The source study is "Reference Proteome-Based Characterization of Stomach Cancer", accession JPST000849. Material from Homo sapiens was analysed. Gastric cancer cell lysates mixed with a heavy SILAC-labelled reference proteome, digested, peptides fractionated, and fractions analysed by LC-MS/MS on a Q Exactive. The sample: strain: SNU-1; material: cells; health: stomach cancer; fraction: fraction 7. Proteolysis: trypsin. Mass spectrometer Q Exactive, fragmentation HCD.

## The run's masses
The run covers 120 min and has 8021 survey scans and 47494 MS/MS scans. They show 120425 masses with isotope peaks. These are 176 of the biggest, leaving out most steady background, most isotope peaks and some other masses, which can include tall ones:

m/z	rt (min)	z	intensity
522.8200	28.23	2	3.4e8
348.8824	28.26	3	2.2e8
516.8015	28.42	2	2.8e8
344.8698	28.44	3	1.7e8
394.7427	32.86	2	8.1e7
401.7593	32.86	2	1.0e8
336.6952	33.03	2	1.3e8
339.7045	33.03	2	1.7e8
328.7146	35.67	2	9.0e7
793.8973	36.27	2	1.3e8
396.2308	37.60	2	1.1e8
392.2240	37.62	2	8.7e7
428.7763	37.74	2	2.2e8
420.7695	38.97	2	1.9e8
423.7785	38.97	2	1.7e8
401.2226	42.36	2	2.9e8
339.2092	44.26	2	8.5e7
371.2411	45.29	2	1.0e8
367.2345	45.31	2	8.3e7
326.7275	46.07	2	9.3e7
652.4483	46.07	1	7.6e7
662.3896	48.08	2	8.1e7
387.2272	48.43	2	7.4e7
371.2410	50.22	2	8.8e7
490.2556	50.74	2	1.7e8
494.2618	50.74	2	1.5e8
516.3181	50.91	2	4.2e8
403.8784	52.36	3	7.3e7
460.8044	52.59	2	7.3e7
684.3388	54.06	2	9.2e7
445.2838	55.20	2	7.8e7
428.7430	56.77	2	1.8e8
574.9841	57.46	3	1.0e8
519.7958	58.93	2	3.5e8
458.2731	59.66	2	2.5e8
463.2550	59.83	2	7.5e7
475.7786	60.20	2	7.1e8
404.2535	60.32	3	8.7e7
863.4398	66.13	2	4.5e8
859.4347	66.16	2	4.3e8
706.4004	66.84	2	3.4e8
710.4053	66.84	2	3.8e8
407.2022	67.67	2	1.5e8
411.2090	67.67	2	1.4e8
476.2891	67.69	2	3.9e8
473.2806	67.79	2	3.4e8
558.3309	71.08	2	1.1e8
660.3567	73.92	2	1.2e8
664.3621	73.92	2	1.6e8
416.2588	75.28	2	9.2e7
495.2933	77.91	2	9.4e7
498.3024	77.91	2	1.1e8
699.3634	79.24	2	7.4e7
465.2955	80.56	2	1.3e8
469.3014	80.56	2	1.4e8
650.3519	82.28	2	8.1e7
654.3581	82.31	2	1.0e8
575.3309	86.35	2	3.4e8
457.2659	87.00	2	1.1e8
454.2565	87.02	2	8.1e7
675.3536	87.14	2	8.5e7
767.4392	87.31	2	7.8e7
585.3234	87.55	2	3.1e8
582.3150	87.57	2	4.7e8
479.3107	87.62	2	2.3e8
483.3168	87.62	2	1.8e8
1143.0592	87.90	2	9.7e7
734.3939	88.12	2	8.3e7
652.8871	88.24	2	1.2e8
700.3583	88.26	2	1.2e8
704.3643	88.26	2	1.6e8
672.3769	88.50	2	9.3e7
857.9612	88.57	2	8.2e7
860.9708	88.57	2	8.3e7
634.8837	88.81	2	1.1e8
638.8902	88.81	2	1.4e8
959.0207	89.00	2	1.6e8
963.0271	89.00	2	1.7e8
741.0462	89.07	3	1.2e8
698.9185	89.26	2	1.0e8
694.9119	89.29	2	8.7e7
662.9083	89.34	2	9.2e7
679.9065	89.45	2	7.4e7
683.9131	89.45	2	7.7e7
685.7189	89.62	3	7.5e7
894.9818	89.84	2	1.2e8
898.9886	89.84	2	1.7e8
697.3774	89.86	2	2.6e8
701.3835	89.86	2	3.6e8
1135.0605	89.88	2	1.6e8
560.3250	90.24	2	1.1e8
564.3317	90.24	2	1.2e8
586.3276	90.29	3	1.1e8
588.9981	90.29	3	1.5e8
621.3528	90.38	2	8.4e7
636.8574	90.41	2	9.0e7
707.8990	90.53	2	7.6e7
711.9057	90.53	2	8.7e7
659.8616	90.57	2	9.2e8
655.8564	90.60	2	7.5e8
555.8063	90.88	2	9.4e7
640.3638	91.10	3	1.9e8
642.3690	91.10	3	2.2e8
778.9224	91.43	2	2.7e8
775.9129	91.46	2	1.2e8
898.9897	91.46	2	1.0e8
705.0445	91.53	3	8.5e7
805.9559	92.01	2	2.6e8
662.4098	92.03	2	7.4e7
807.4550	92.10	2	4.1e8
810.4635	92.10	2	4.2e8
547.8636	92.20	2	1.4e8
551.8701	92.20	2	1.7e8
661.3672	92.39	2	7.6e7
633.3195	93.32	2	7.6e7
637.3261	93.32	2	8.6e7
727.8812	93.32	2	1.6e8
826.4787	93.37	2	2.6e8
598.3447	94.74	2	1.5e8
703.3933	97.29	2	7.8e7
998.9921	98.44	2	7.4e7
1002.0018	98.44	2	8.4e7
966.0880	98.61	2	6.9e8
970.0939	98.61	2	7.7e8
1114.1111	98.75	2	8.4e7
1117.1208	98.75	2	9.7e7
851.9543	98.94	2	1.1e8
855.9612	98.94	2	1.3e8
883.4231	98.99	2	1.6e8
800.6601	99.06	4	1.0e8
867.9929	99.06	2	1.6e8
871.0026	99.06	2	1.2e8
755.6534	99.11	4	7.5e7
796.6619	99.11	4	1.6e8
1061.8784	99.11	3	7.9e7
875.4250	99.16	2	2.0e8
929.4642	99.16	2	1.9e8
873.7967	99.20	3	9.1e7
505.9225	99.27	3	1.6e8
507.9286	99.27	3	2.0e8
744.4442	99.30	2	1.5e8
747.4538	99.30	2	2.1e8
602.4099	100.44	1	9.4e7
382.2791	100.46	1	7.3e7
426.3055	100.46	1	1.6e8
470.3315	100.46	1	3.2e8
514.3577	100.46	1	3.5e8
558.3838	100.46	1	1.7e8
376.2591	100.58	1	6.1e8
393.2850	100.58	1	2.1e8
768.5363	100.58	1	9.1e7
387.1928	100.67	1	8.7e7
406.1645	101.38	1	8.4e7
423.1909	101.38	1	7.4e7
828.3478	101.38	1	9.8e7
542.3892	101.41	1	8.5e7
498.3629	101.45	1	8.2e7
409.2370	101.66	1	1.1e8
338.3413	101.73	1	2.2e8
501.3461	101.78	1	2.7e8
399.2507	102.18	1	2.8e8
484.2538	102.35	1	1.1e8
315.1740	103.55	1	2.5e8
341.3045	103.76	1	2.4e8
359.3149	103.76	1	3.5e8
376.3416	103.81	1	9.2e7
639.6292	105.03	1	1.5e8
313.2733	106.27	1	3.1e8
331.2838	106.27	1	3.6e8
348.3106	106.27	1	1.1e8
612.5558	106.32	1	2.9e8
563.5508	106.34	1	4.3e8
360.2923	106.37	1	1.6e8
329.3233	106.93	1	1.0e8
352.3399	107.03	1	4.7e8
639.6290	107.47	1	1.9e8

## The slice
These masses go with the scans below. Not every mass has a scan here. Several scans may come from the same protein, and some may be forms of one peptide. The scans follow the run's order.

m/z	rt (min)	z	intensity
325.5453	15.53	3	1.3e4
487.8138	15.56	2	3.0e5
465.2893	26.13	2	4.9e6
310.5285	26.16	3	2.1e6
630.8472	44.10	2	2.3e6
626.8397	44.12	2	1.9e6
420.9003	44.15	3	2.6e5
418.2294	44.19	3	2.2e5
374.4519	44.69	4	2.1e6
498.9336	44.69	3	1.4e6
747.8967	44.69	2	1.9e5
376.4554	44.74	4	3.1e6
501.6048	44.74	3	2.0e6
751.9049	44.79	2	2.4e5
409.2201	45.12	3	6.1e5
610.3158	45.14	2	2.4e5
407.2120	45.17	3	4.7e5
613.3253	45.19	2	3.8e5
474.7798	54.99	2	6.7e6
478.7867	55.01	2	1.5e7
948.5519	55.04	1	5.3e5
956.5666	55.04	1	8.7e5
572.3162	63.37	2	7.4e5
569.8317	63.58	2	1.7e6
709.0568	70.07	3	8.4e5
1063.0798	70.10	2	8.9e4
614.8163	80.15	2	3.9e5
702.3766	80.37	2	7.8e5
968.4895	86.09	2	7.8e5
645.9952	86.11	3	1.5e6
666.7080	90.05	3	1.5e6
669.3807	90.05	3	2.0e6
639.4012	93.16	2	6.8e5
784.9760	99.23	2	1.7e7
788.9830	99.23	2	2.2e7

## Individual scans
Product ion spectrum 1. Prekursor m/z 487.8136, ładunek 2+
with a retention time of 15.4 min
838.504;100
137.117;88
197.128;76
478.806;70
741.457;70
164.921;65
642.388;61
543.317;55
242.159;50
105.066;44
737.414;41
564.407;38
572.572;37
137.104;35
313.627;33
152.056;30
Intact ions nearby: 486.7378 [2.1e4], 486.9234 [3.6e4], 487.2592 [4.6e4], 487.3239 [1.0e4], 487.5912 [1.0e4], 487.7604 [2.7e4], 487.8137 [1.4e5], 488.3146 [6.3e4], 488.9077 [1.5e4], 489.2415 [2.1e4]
ID: K(+8)PVVSTISK(+8)
Estimated confidence: secure, 99%
Competing matches: none
Assigned peaks:
137.117 → y1-H2O
197.128 → int PV
242.159 → y2
478.806 → p-H2O^2
543.317 → y5
642.388 → y6
741.457 → y7
838.504 → y8

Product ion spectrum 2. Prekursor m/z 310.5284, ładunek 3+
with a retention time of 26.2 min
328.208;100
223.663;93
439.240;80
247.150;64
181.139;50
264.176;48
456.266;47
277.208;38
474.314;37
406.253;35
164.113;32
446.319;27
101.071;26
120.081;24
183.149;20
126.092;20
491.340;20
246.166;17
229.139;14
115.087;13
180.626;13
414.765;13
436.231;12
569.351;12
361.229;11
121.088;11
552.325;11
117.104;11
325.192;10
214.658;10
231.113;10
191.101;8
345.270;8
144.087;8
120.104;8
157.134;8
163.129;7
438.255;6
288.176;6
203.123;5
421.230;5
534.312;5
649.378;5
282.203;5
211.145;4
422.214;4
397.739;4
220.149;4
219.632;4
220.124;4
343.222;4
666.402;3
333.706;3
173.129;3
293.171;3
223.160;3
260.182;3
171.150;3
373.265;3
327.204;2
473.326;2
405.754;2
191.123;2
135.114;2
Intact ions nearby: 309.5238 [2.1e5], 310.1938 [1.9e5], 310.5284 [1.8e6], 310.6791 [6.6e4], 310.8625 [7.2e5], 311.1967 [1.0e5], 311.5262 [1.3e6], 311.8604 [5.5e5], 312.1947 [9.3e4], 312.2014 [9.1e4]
ID: TR(+6)PLQFR(+6)
Estimated confidence: secure, 99%
Competing matches: none
Assigned peaks:
101.071 → immonium Q
120.081 → immonium F
163.129 → y1-H2O
164.113 → y1-NH3
181.139 → y1
183.149 → int PL-CO
211.145 → int PL
220.124 → y3-NH3^2
246.166 → b2-H2O
247.150 → b2-NH3
260.182 → int R(+6)P
264.176 → b2
325.192 → y5-NH3^2
328.208 → y2
333.706 → y5^2
343.222 → b3-H2O
361.229 → b3
373.265 → int R(+6)PL
406.253 → y6-NH3^2
414.765 → y6^2
438.255 → y3-H2O
439.240 → y3-NH3
446.319 → a4
456.266 → y3
474.314 → b4
552.325 → y4-NH3
569.351 → y4
649.378 → y5-NH3
666.402 → y5

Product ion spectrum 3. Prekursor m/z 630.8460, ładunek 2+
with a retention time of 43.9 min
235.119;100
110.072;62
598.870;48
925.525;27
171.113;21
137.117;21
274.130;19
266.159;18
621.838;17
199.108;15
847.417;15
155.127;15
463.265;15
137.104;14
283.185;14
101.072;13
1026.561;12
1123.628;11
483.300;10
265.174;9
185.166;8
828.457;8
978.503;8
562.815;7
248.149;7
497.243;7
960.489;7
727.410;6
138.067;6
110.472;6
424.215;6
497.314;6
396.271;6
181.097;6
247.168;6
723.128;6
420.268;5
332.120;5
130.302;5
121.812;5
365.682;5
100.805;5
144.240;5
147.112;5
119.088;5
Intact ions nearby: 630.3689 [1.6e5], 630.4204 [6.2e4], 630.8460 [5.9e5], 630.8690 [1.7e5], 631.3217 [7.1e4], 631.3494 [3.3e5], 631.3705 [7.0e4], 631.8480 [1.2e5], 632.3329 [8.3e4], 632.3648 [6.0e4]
ID: HPTPTMLSIQK(+8)
Estimated confidence: secure, 99%
Competing matches: none
Assigned peaks:
101.072 → immonium Q
110.072 → immonium H
137.117 → y1-H2O
155.127 → y1
171.113 → int PT-CO
181.097 → int PT-H2O
199.108 → int PT
235.119 → b2
265.174 → y2-H2O
266.159 → y2-NH3
283.185 → y2
396.271 → y3
424.215 → b8-H2O^2
463.265 → y8^2
483.300 → y4
621.838 → p-H2O^2
847.417 → b8-H2O
925.525 → y8
960.489 → b9-H2O
978.503 → b9
1026.561 → y9
1123.628 → y10

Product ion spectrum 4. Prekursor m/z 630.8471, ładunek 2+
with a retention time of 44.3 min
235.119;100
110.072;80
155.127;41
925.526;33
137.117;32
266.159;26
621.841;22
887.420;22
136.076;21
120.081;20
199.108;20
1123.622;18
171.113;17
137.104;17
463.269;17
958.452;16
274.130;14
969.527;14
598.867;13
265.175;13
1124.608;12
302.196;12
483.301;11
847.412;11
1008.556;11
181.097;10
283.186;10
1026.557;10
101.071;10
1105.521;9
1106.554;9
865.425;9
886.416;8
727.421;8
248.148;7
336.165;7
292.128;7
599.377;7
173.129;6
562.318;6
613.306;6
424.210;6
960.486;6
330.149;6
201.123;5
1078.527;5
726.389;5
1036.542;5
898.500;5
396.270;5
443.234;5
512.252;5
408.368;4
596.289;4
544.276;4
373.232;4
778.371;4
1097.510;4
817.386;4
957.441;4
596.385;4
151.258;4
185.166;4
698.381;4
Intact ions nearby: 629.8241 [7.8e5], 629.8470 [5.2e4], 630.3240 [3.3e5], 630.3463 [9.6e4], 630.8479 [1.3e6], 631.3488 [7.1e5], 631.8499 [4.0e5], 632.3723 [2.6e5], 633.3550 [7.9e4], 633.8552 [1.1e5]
Same precursor as scan 3 and at about the same time. Recurring here: that scan's y1, y2, y3, y4, y8, y8^2, y9 and y10.
ID: HPTPTMLSIQK(+8)
Estimated confidence: secure, 99%
Competing matches: none
Assigned peaks:
101.071 → immonium Q
110.072 → immonium H
137.117 → y1-H2O
155.127 → y1
171.113 → int PT-CO
173.129 → int LS-CO
181.097 → int PT-H2O
199.108 → int PT
201.123 → int LS
235.119 → b2
265.175 → y2-H2O
266.159 → y2-NH3
283.186 → y2
330.149 → int PTM
336.165 → b3
396.270 → y3
424.210 → b8-H2O^2
443.234 → int PTML
463.269 → y8^2
483.301 → y4
562.318 → y10^2
596.385 → y5
621.841 → p-H2O^2
727.421 → y6
847.412 → b8-H2O
865.425 → b8
925.526 → y8
960.486 → b9-H2O
1008.556 → y9-H2O
1026.557 → y9
1106.554 → b10
1123.622 → y10

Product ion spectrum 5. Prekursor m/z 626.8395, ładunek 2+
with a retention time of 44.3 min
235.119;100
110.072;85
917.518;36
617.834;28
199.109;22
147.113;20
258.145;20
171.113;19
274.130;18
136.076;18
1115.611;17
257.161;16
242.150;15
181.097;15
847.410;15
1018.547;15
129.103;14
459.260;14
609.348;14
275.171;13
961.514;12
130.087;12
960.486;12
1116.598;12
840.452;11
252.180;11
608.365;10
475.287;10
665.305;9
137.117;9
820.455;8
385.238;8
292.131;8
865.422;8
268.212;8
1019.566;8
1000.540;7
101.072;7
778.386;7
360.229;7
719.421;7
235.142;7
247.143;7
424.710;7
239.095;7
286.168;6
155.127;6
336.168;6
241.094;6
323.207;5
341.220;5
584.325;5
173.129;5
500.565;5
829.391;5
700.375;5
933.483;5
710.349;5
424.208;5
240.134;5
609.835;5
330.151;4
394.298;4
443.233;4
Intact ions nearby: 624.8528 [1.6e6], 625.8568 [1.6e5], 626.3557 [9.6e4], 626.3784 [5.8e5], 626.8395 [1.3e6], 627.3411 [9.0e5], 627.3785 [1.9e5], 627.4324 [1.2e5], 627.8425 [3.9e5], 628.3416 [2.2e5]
Against scan 3, the neutral mass is about 8.01 Da lighter. Shared peaks include scan 3's b2. Shifted by that mass, divided by the ion's charge: that scan's y1 to 147.113, y2 to 275.171, y4 to 475.287, y8 to 917.518, y8^2 to 459.260.
ID: HPTPTMLSIQK
Estimated confidence: secure, 99%
Competing matches: none
Assigned peaks:
101.072 → immonium Q
110.072 → immonium H
129.103 → y1-H2O
130.087 → y1-NH3
147.113 → y1
171.113 → int PT-CO
181.097 → int PT-H2O
199.109 → int PT
235.119 → b2
242.150 → int IQ
257.161 → y2-H2O
258.145 → y2-NH3
275.171 → y2
336.168 → b3
424.208 → b8-H2O^2
443.233 → int PTML
459.260 → y8^2
475.287 → y4
617.834 → p-H2O^2
665.305 → b6
719.421 → y6
778.386 → b7
820.455 → y7
847.410 → b8-H2O
865.422 → b8
917.518 → y8
960.486 → b9-H2O
1000.540 → y9-H2O
1018.547 → y9
1115.611 → y10

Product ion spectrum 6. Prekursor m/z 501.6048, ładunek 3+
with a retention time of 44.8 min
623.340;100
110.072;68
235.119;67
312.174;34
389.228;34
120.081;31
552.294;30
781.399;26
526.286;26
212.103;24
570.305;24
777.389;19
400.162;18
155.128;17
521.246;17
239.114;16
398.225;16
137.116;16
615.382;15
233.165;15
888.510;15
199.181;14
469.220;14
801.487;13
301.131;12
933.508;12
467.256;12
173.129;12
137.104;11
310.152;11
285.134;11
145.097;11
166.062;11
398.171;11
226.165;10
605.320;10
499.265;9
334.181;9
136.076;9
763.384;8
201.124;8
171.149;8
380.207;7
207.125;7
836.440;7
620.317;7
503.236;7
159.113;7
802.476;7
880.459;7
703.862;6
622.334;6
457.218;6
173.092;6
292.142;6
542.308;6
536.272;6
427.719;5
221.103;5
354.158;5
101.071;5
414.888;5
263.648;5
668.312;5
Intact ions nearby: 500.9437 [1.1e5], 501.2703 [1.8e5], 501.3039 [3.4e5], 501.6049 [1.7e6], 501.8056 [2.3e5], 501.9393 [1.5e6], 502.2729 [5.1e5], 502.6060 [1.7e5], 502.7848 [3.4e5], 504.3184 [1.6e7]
ID: LFHTAPNVPHYAK(+8)
Estimated confidence: secure, 99%
Competing matches: none
Assigned peaks:
110.072 → immonium H
120.081 → immonium F
136.076 → immonium Y
137.116 → y1-H2O
145.097 → int TA-CO
155.128 → y1
173.092 → int TA
207.125 → int PH-CO
212.103 → int PN
221.103 → int HT-H2O
226.165 → y2
233.165 → a2
235.119 → int PH
239.114 → int HT
263.648 → y4^2
285.134 → int FH
292.142 → int HTA-H2O
301.131 → int HY
310.152 → int HTA
312.174 → y5^2
334.181 → b6^2
380.207 → b3-H2O
389.228 → y3
398.225 → b3
414.888 → y11^3
457.218 → int FHTA
467.256 → y8^2
469.220 → int PHYA
499.265 → b4
526.286 → y4
542.308 → a5
552.294 → b5-H2O
570.305 → b5
623.340 → y5
763.384 → b7-H2O
781.399 → b7
880.459 → b8
933.508 → y8

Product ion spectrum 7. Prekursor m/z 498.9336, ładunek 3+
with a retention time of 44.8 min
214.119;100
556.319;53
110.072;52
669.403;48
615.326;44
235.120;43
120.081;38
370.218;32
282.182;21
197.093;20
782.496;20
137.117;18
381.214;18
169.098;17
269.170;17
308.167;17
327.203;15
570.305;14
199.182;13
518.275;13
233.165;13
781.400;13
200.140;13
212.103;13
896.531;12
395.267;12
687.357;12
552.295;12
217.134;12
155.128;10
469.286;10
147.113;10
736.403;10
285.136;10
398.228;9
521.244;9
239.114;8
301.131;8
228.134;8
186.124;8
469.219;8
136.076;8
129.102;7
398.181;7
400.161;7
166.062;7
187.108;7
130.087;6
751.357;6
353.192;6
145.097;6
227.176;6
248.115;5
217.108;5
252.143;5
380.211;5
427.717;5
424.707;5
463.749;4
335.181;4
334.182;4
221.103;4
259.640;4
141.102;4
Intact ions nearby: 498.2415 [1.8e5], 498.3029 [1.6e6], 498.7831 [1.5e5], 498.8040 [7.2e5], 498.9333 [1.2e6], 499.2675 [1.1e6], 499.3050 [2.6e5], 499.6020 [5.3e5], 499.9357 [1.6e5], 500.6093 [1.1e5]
Compared with scan 6, the neutral mass is about 8.01 Da lighter. The peaks in common include scan 6's b5, b6^2 and b7. Moved by the same mass, divided by the ion's charge: that scan's y1 to 147.113, y3 to 381.214, y4 to 518.275, y4^2 to 259.640, y5 to 615.326.
ID: LFHTAPNVPHYAK
Estimated confidence: secure, 99%
Competing matches: none
Assigned peaks:
110.072 → immonium H
120.081 → immonium F
129.102 → y1-H2O
130.087 → y1-NH3
136.076 → immonium Y
147.113 → y1
200.140 → y2-H2O
233.165 → a2
259.640 → y4^2
308.167 → y5^2
334.182 → b6^2
380.211 → b3-H2O
381.214 → y3
398.181 → int PHY
469.219 → int PHYA
518.275 → y4
552.295 → b5-H2O
570.305 → b5
615.326 → y5
781.400 → b7

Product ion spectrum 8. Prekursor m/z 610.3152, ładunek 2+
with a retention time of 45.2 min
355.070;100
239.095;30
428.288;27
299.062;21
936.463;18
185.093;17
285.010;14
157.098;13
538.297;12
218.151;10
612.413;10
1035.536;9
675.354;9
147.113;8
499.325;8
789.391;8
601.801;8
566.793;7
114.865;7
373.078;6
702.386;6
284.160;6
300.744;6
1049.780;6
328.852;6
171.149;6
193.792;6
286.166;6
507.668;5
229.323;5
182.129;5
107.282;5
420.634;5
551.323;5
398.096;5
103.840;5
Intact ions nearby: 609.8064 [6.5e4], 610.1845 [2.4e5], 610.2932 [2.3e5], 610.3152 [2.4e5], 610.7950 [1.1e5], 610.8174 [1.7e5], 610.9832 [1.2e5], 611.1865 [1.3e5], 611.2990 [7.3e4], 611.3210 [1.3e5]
ID: SPVFNHSLYR
Estimated confidence: secure, 99%
Competing matches: none
Assigned peaks:
157.098 → a2
185.093 → b2
284.160 → b3
538.297 → y4
566.793 → y9^2
601.801 → p-NH3^2
675.354 → y5
789.391 → y6
936.463 → y7
1035.536 → y8

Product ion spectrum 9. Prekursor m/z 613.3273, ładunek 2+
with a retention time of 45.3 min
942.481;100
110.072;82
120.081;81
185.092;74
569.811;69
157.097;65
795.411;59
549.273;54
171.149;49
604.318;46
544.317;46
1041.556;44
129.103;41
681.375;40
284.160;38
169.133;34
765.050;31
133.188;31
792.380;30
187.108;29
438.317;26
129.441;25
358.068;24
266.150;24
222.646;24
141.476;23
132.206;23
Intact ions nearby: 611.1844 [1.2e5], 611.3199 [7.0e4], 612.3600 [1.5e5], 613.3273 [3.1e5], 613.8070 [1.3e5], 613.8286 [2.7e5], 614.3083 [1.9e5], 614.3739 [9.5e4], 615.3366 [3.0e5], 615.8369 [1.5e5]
Against scan 8, this peptide measures about 6.02 Da heavier. Shared peaks include scan 8's b2 and b3. Shifted by that mass: scan 8's y4 to 544.317, y5 to 681.375, y6 to 795.411, y7 to 942.481, y8 to 1041.556.
ID: SPVFNHSLYR(+6)
Estimated confidence: secure, 99%
Competing matches: none
Assigned peaks:
110.072 → immonium H
120.081 → immonium F
157.097 → a2
185.092 → b2
266.150 → b3-H2O
284.160 → b3
544.317 → y4
569.811 → y9^2
604.318 → p-H2O^2
681.375 → y5
795.411 → y6
942.481 → y7
1041.556 → y8

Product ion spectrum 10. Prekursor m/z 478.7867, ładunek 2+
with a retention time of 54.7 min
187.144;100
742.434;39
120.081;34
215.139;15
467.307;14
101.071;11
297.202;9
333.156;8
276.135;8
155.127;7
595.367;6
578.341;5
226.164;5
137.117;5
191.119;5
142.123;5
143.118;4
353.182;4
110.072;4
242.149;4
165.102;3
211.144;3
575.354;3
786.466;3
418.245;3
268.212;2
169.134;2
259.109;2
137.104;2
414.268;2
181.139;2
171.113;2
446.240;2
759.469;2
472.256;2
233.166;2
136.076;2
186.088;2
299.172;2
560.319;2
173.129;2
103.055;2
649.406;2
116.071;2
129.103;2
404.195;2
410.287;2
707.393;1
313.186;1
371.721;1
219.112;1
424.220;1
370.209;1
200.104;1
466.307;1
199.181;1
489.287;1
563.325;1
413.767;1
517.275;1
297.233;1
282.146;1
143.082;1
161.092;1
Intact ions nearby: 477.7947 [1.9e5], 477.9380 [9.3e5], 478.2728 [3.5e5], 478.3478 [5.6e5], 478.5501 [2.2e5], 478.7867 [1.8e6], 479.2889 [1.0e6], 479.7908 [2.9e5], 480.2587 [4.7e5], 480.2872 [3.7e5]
ID: TIFQGIAAK(+8)
Estimated confidence: secure, 99%
Competing matches: none
Assigned peaks:
101.071 → immonium Q
120.081 → immonium F
137.117 → y1-H2O
143.082 → int AA
143.118 → int GI-CO
155.127 → y1
171.113 → int GI
186.088 → int QG
187.144 → a2
215.139 → b2
226.164 → y2
242.149 → int GIA
276.135 → int FQ
297.202 → y3
299.172 → int QGI
313.186 → int GIAA
333.156 → int FQG
370.209 → int QGIA
371.721 → y7^2
410.287 → y4
446.240 → int IFQG
467.307 → y5
472.256 → b4-H2O
578.341 → y6-NH3
595.367 → y6
742.434 → y7

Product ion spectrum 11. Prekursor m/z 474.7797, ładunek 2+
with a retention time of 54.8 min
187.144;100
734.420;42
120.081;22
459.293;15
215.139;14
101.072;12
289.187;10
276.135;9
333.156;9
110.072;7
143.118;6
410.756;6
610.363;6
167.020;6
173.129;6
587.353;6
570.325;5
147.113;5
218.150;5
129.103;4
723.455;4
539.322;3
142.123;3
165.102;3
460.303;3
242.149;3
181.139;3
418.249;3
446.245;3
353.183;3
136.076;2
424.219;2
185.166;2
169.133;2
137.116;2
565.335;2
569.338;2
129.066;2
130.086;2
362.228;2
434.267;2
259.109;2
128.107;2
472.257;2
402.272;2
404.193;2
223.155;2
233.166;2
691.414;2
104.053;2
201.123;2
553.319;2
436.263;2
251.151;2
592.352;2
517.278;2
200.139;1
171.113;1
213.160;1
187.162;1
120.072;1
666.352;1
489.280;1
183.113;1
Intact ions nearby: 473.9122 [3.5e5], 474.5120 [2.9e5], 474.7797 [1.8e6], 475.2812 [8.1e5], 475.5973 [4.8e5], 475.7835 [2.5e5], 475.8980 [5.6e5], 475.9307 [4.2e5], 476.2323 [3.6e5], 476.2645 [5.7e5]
Relative to scan 10, the neutral mass is about 8.01 Da lighter. Recurring here: scan 10's b2. Shifted by that mass: that scan's y1 to 147.113, y2 to 218.150, y3 to 289.187, y4 to 402.272, y5 to 459.293.
ID: TIFQGIAAK
Estimated confidence: secure, 99%
Competing matches: none
Assigned peaks:
101.072 → immonium Q
120.081 → immonium F
129.103 → y1-H2O
130.086 → y1-NH3
143.118 → int GI-CO
147.113 → y1
171.113 → int GI
187.144 → a2
200.139 → y2-H2O
201.123 → y2-NH3
215.139 → b2
218.150 → y2
242.149 → int GIA
276.135 → int FQ
289.187 → y3
333.156 → int FQG
402.272 → y4
459.293 → y5
472.257 → b4-H2O
570.325 → y6-NH3
587.353 → y6
734.420 → y7

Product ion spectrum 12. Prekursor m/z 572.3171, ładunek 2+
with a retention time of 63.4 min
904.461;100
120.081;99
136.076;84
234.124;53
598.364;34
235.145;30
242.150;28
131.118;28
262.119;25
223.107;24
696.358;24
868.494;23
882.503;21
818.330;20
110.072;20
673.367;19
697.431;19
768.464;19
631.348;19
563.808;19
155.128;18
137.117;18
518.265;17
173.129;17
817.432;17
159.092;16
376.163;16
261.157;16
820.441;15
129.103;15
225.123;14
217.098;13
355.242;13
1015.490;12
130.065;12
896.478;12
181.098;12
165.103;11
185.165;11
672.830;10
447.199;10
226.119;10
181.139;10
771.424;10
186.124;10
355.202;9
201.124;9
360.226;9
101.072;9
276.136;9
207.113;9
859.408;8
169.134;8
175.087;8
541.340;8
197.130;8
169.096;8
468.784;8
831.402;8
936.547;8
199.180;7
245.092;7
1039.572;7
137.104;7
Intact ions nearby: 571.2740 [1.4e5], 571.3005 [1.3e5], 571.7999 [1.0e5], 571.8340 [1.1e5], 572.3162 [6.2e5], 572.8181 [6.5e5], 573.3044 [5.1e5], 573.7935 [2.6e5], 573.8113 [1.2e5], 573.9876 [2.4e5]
ID: NFNAVGSVLSK(+8)
Estimated confidence: secure, 99%
Competing matches: none
Assigned peaks:
120.081 → immonium F
137.117 → y1-H2O
155.128 → y1
234.124 → a2
245.092 → b2-NH3
262.119 → b2
355.242 → y3
376.163 → b3
447.199 → b4
541.340 → y5
563.808 → p-NH3^2
598.364 → y6
697.431 → y7
768.464 → y8
882.503 → y9

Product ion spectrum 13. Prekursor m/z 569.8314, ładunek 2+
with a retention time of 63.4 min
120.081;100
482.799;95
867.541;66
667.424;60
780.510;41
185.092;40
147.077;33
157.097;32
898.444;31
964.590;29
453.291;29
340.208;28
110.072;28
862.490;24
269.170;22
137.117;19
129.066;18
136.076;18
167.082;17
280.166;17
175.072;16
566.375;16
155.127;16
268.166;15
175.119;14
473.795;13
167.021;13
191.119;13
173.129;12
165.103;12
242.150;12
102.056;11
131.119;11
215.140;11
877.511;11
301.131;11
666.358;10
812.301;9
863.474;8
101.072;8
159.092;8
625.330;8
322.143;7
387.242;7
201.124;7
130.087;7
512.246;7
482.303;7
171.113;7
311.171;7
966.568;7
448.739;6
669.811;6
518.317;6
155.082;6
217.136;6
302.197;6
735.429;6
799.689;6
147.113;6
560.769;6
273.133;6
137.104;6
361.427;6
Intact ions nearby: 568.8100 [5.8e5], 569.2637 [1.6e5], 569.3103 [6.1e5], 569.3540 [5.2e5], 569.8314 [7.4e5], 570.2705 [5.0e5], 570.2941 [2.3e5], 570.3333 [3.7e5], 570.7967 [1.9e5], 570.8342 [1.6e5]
ID: SSPSLTILAGGK(+8)
Estimated confidence: secure, 99%
Competing matches: none
Assigned peaks:
101.072 → int AG-CO
129.066 → int AG
137.117 → y1-H2O
147.077 → a2
155.127 → y1
157.097 → int SP-CO
167.082 → int SP-H2O
173.129 → int SL-CO
175.072 → b2
185.092 → int SP
201.124 → int SL
215.140 → int LT
242.150 → int LAG
269.170 → y3
340.208 → y4
453.291 → y5
473.795 → y10-H2O^2
482.799 → y10^2
566.375 → y6
667.424 → y7
780.510 → y8
867.541 → y9
964.590 → y10

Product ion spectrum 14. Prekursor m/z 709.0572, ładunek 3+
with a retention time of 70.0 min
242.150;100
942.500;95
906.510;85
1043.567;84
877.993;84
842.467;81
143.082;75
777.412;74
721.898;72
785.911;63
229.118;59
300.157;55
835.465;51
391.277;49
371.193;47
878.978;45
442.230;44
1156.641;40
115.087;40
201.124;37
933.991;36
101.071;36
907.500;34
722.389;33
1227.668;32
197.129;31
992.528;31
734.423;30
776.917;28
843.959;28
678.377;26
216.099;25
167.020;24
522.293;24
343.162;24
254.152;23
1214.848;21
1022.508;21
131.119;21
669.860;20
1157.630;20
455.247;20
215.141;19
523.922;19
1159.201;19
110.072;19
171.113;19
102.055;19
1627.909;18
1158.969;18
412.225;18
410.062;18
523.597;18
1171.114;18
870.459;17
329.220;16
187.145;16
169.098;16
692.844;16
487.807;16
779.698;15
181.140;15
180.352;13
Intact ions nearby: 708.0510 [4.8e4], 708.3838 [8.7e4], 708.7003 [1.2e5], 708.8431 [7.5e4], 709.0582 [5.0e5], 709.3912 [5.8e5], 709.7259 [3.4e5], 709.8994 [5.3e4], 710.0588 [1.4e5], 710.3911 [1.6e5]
ID: AAVEALQSQALHATSQQPLR(+6)
Estimated confidence: secure, 99%
Competing matches: none
Assigned peaks:
101.071 → immonium Q
102.055 → immonium E
110.072 → immonium H
115.087 → a2
143.082 → b2
171.113 → int AV
181.140 → y1
201.124 → int VE-CO
216.099 → int QS
229.118 → int VE
242.150 → b3
300.157 → int AVE
371.193 → b4
391.277 → y3
442.230 → b5
522.293 → y9^2
669.860 → y12-NH3^2
678.377 → y12^2
721.898 → y13^2
734.423 → y6
776.917 → y14-H2O^2
777.412 → y14-NH3^2
785.911 → y14^2
835.465 → y7
842.467 → y15^2
877.993 → y16^2
906.510 → y8
933.991 → y17-NH3^2
942.500 → y17^2
1043.567 → y9
1156.641 → y10
1227.668 → y11

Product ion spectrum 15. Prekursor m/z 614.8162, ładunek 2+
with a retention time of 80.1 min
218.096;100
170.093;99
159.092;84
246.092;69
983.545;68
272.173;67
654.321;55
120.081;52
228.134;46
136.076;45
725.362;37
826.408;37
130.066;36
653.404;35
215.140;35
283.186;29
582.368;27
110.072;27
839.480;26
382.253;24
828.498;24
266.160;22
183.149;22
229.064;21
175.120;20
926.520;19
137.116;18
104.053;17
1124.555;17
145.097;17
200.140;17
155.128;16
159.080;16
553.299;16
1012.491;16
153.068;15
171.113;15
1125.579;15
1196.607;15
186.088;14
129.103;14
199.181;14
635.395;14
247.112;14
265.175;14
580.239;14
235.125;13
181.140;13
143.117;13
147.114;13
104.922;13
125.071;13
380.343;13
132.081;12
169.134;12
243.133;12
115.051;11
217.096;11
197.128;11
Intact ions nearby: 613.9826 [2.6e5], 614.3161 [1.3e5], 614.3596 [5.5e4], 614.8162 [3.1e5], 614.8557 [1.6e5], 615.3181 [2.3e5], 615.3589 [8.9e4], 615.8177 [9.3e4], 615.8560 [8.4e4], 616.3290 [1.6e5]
ID: NMGSWASLVQK(+8)
Estimated confidence: secure, 99%
Competing matches: none
Assigned peaks:
104.053 → immonium M
137.116 → y1-H2O
155.128 → y1
159.092 → immonium W
218.096 → a2
229.064 → b2-NH3
246.092 → b2
265.175 → y2-H2O
266.160 → y2-NH3
283.186 → y2
382.253 → y3
582.368 → y5
635.395 → y6-H2O
653.404 → y6
839.480 → y7
926.520 → y8
983.545 → y9

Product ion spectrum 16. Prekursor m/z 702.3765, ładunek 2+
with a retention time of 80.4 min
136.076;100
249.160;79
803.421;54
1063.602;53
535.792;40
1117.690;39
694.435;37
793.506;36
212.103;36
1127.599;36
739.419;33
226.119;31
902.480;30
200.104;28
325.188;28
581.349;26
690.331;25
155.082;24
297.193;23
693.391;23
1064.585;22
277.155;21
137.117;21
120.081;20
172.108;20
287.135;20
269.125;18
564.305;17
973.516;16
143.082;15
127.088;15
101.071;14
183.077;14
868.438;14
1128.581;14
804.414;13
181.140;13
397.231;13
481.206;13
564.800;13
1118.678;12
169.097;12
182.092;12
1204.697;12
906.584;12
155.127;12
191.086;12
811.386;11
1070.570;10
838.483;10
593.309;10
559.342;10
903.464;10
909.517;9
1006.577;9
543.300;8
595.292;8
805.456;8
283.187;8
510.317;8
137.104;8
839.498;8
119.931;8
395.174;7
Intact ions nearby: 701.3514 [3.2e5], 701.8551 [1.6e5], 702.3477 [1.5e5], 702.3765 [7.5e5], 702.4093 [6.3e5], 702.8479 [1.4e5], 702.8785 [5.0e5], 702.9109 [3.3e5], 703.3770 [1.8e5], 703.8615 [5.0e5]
ID: YLGPAVLM(ox)QAYR(+6)
Estimated confidence: secure, 99%
Competing matches: none
Assigned peaks:
101.071 → immonium Q
136.076 → immonium Y
181.140 → y1
226.119 → int GPA
249.160 → a2
277.155 → b2
325.188 → int GPAV
397.231 → y3-H2O
535.792 → y9^2
543.300 → y4
564.305 → y10^2
690.331 → y5
739.419 → y6-CH4SO
803.421 → y6
838.483 → y7-CH4SO
902.480 → y7
973.516 → y8
1006.577 → y9-CH4SO
1063.602 → y10-CH4SO
1070.570 → y9
1127.599 → y10

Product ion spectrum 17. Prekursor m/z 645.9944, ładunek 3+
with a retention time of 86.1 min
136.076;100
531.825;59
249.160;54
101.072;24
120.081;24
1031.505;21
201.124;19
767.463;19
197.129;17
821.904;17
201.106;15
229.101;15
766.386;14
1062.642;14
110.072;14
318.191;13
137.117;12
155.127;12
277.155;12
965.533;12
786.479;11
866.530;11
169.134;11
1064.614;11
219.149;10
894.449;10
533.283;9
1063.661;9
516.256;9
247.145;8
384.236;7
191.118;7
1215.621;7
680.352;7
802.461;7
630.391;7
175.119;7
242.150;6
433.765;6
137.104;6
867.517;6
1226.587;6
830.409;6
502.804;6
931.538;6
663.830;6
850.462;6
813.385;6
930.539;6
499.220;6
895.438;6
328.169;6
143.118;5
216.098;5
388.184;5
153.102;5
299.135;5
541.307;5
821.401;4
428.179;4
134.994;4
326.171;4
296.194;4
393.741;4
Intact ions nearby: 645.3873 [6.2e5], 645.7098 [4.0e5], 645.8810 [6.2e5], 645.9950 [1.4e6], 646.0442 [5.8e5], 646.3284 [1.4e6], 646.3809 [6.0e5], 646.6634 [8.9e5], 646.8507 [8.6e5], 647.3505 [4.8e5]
ID: YLQSTQAIHDVFSQYK(+8)
Estimated confidence: secure, 99%
Competing matches: none
Assigned peaks:
101.072 → immonium Q
110.072 → immonium H
120.081 → immonium F
136.076 → immonium Y
137.117 → y1-H2O
155.127 → y1
216.098 → int QS
219.149 → int VF-CO
242.150 → int LQ
247.145 → int VF
249.160 → a2
277.155 → b2
318.191 → y2
388.184 → b3-NH3
516.256 → y8^2
533.283 → y4
663.830 → y11-NH3^2
680.352 → y5
766.386 → y13^2
821.904 → y14-NH3^2
830.409 → y14^2
894.449 → y7
1031.505 → y8
1215.621 → y10

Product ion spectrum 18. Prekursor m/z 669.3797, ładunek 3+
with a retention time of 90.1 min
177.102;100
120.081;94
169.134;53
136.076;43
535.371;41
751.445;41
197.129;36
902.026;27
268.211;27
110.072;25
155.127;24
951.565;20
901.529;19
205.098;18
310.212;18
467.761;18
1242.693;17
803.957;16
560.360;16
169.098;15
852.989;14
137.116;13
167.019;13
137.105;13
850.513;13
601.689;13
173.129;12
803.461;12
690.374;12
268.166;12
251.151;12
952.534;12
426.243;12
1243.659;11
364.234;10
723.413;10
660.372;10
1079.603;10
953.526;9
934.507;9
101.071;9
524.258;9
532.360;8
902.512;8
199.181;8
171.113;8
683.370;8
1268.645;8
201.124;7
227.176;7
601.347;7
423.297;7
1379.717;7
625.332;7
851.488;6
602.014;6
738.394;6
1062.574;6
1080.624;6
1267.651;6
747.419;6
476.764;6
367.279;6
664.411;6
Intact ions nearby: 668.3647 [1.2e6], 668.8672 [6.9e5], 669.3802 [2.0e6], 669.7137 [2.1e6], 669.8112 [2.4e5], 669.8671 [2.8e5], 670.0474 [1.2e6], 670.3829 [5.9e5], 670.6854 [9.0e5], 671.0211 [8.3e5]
ID: GFPVLLHYQTVSEPAVIK(+8)
Estimated confidence: secure, 99%
Competing matches: none
Assigned peaks:
101.071 → immonium Q
110.072 → immonium H
120.081 → immonium F
136.076 → immonium Y
137.116 → y1-H2O
155.127 → y1
169.098 → int PA
169.134 → int PV-CO
171.113 → int AV
173.129 → int TV-CO
177.102 → a2
197.129 → int PV
199.181 → int LL-CO
201.124 → int TV
205.098 → b2
227.176 → int LL
251.151 → int LH
268.166 → int PAV
268.211 → y2
310.212 → int PVL
364.234 → int LLH
367.279 → y3
423.297 → int PVLL
535.371 → y5
560.360 → int PVLLH
601.347 → y16^3
664.411 → y6
690.374 → y12^2
738.394 → y13-NH3^2
751.445 → y7
803.461 → y14^2
803.957 → y14^2+i
850.513 → y8
852.989 → y15^2
901.529 → y16^2
902.026 → y16^2+i
951.565 → y9
1079.603 → y10
1242.693 → y11

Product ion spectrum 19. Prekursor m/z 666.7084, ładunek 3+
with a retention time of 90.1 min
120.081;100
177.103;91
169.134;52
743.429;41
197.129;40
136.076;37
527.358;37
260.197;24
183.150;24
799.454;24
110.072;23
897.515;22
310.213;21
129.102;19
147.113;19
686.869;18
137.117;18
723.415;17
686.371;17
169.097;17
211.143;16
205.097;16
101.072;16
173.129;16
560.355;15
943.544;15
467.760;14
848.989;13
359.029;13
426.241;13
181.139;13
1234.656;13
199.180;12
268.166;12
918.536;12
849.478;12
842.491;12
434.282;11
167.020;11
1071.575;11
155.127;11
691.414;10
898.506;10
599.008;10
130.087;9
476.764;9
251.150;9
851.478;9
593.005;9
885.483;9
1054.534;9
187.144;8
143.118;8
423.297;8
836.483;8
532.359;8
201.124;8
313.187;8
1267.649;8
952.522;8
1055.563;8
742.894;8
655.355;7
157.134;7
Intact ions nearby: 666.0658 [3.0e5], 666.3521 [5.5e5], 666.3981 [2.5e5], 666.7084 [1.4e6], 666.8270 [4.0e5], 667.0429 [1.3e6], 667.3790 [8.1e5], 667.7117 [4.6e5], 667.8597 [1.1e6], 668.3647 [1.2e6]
Relative to scan 18, this peptide measures about 8.01 Da lighter. Recurring here: that scan's b2. Moved by the same mass: scan 18's y1 to 147.113, y2 to 260.197, y5 to 527.358, y7 to 743.429, y8 to 842.491.
ID: GFPVLLHYQTVSEPAVIK
Estimated confidence: secure, 99%
Competing matches: none
Assigned peaks:
101.072 → immonium Q
110.072 → immonium H
120.081 → immonium F
129.102 → y1-H2O
130.087 → y1-NH3
136.076 → immonium Y
147.113 → y1
169.097 → int PA
169.134 → int PV-CO
173.129 → int TV-CO
177.103 → a2
197.129 → int PV
201.124 → int TV
205.097 → b2
251.150 → int LH
260.197 → y2
268.166 → int PAV
310.213 → int PVL
423.297 → int PVLL
527.358 → y5
560.355 → int PVLLH
686.371 → y12^2
686.869 → y12^2+i
723.415 → int PVLLHY
743.429 → y7
799.454 → y14^2
842.491 → y8
848.989 → y15^2
897.515 → y16^2
943.544 → y9
1055.563 → b9
1234.656 → y11

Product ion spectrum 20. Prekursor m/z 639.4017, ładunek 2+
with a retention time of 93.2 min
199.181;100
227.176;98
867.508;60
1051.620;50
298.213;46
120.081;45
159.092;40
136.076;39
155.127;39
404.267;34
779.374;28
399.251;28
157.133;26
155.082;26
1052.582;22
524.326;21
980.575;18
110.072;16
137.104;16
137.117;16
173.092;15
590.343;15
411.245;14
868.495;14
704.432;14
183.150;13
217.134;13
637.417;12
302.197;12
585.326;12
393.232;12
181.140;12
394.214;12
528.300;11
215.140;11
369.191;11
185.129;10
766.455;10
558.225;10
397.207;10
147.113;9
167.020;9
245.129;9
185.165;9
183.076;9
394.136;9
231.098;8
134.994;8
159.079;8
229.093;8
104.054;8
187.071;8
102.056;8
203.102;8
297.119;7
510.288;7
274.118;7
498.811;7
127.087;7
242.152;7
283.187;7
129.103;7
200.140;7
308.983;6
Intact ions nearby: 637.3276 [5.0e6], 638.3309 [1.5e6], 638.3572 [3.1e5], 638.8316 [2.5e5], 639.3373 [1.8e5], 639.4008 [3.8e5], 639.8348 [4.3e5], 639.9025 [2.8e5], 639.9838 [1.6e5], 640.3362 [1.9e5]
ID: LLAITELLQQK(+8)
Estimated confidence: secure, 99%
Competing matches: none
Assigned peaks:
102.056 → immonium E
137.117 → y1-H2O
155.127 → y1
157.133 → int LA-CO
185.129 → int LA
199.181 → a2
203.102 → int TE-CO
215.140 → int IT
227.176 → b2
231.098 → int TE
242.152 → int LQ
283.187 → y2
298.213 → b3
393.232 → y3-H2O
394.214 → y3-NH3
411.245 → y3
524.326 → y4
637.417 → y5
766.455 → y6
867.508 → y7
980.575 → y8
1051.620 → y9

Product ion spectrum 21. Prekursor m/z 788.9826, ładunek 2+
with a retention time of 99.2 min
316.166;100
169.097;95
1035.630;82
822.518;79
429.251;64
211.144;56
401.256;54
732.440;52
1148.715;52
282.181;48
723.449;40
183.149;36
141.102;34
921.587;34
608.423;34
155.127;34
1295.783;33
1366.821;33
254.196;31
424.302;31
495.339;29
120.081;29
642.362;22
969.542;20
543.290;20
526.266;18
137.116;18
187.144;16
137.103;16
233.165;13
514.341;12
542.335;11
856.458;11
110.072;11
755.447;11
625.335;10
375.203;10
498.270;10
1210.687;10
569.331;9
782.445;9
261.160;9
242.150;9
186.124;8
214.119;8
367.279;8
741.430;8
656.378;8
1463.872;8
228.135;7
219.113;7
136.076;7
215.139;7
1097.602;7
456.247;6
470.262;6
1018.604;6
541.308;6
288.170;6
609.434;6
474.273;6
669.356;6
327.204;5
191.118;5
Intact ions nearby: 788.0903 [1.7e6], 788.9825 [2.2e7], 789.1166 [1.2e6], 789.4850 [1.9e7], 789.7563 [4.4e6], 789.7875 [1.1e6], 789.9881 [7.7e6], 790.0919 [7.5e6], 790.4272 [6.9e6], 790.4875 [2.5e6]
ID: IPAFLNVVDIAGLVK(+8)
Estimated confidence: secure, 99%
Competing matches: none
Assigned peaks:
120.081 → immonium F
137.116 → y1-H2O
141.102 → int PA-CO
155.127 → y1
169.097 → int PA
183.149 → a2
186.124 → int NV-CO
191.118 → int AF-CO
211.144 → b2
214.119 → int NV
219.113 → int AF
228.135 → int LN
233.165 → int FL-CO
242.150 → int IAG
254.196 → y2
261.160 → int FL
282.181 → b3
316.166 → int PAF
327.204 → int LNV
367.279 → y3
375.203 → int FLN
401.256 → a4
424.302 → y4
429.251 → b4
474.273 → int FLNV
495.339 → y5
514.341 → a5
542.335 → b5
543.290 → int PAFLN
608.423 → y6
642.362 → int PAFLNV
656.378 → b6
723.449 → y7
732.440 → y14^2
755.447 → b7
822.518 → y8
921.587 → y9
969.542 → b9
1018.604 → y10-NH3
1035.630 → y10
1148.715 → y11
1210.687 → b12
1295.783 → y12
1366.821 → y13
1463.872 → y14

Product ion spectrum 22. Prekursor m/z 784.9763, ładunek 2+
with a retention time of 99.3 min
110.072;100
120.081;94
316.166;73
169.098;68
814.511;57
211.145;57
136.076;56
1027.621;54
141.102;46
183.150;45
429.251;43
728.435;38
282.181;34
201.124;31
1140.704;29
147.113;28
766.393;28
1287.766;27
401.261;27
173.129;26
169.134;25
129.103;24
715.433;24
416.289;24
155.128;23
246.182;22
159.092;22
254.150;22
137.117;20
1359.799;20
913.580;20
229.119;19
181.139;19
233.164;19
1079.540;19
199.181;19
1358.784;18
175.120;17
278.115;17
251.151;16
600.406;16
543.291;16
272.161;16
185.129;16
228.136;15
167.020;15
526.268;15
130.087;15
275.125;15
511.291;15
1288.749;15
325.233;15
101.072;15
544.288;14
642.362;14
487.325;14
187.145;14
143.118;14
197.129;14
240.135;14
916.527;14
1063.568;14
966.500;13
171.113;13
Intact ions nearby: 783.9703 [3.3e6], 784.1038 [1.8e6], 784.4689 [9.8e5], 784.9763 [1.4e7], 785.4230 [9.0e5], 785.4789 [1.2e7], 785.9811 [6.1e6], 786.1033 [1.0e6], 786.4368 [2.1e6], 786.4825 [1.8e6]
Compared with scan 21, the neutral mass is about 8.01 Da lighter. Shared peaks include that scan's b2, b3 and b4. Moved by the same mass: that scan's y1 to 147.113, y2 to 246.182, y4 to 416.289, y5 to 487.325, y6 to 600.406.
ID: IPAFLNVVDIAGLVK
Estimated confidence: secure, 99%
Competing matches: none
Assigned peaks:
120.081 → immonium F
129.103 → y1-H2O
130.087 → y1-NH3
147.113 → y1
183.150 → a2
211.145 → b2
246.182 → y2
282.181 → b3
316.166 → int PAF
416.289 → y4
429.251 → b4
487.325 → y5
543.291 → int PAFLN
600.406 → y6
642.362 → int PAFLNV
715.433 → y7
728.435 → y14^2
814.511 → y8
913.580 → y9
1027.621 → y10
1140.704 → y11
1287.766 → y12

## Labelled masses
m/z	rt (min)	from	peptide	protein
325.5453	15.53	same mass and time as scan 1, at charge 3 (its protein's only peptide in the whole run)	K(+8)PVVSTISK(+8)	SLC7A11 (rests on one peptide)
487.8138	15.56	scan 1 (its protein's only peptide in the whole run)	K(+8)PVVSTISK(+8)	SLC7A11 (rests on one peptide)
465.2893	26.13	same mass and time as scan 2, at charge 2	TR(+6)PLQFR(+6)	ALDH3A1
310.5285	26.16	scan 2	TR(+6)PLQFR(+6)	ALDH3A1
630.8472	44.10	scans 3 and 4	HPTPTMLSIQK(+8)	TCERG1
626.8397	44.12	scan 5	HPTPTMLSIQK	TCERG1
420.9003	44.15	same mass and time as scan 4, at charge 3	HPTPTMLSIQK(+8)	TCERG1
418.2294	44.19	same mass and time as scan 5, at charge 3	HPTPTMLSIQK	TCERG1
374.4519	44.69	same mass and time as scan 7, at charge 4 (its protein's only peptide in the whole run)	LFHTAPNVPHYAK	METAP1 (rests on one peptide)
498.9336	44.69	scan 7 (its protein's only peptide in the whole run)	LFHTAPNVPHYAK	METAP1 (rests on one peptide)
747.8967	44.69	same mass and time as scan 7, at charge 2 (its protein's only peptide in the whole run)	LFHTAPNVPHYAK	METAP1 (rests on one peptide)
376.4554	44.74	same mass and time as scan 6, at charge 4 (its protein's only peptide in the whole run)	LFHTAPNVPHYAK(+8)	METAP1 (rests on one peptide)
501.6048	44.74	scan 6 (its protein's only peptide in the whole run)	LFHTAPNVPHYAK(+8)	METAP1 (rests on one peptide)
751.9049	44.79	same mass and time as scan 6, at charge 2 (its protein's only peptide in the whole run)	LFHTAPNVPHYAK(+8)	METAP1 (rests on one peptide)
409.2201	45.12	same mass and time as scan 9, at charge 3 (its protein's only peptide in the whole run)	SPVFNHSLYR(+6)	MED15 (rests on one peptide)
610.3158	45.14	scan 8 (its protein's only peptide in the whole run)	SPVFNHSLYR	MED15 (rests on one peptide)
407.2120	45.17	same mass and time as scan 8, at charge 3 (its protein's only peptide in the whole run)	SPVFNHSLYR	MED15 (rests on one peptide)
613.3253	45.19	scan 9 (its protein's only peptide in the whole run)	SPVFNHSLYR(+6)	MED15 (rests on one peptide)
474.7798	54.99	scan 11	TIFQGIAAK	PGD
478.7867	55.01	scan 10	TIFQGIAAK(+8)	PGD
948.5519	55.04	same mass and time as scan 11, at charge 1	TIFQGIAAK	PGD
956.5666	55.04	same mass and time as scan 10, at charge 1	TIFQGIAAK(+8)	PGD
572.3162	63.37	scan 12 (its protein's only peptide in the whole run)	NFNAVGSVLSK(+8)	VPS33A (rests on one peptide)
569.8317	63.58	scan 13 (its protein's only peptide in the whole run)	SSPSLTILAGGK(+8)	ALDH4A1 (rests on one peptide)
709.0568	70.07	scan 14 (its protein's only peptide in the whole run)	AAVEALQSQALHATSQQPLR(+6)	SEPTIN8 (rests on one peptide)
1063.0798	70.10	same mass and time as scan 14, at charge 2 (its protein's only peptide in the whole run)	AAVEALQSQALHATSQQPLR(+6)	SEPTIN8 (rests on one peptide)
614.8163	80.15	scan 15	NMGSWASLVQK(+8)	BRD4
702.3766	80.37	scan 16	YLGPAVLM(ox)QAYR(+6)	SDHB
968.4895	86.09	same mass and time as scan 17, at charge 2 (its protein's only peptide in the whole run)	YLQSTQAIHDVFSQYK(+8)	SETD3 (rests on one peptide)
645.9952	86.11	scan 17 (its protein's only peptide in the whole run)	YLQSTQAIHDVFSQYK(+8)	SETD3 (rests on one peptide)
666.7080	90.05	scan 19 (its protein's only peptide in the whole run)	GFPVLLHYQTVSEPAVIK	HBS1L (rests on one peptide)
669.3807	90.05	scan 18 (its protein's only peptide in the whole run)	GFPVLLHYQTVSEPAVIK(+8)	HBS1L (rests on one peptide)
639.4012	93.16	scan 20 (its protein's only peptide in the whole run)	LLAITELLQQK(+8)	RASA1 (rests on one peptide)
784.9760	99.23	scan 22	IPAFLNVVDIAGLVK	OLA1
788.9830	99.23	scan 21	IPAFLNVVDIAGLVK(+8)	OLA1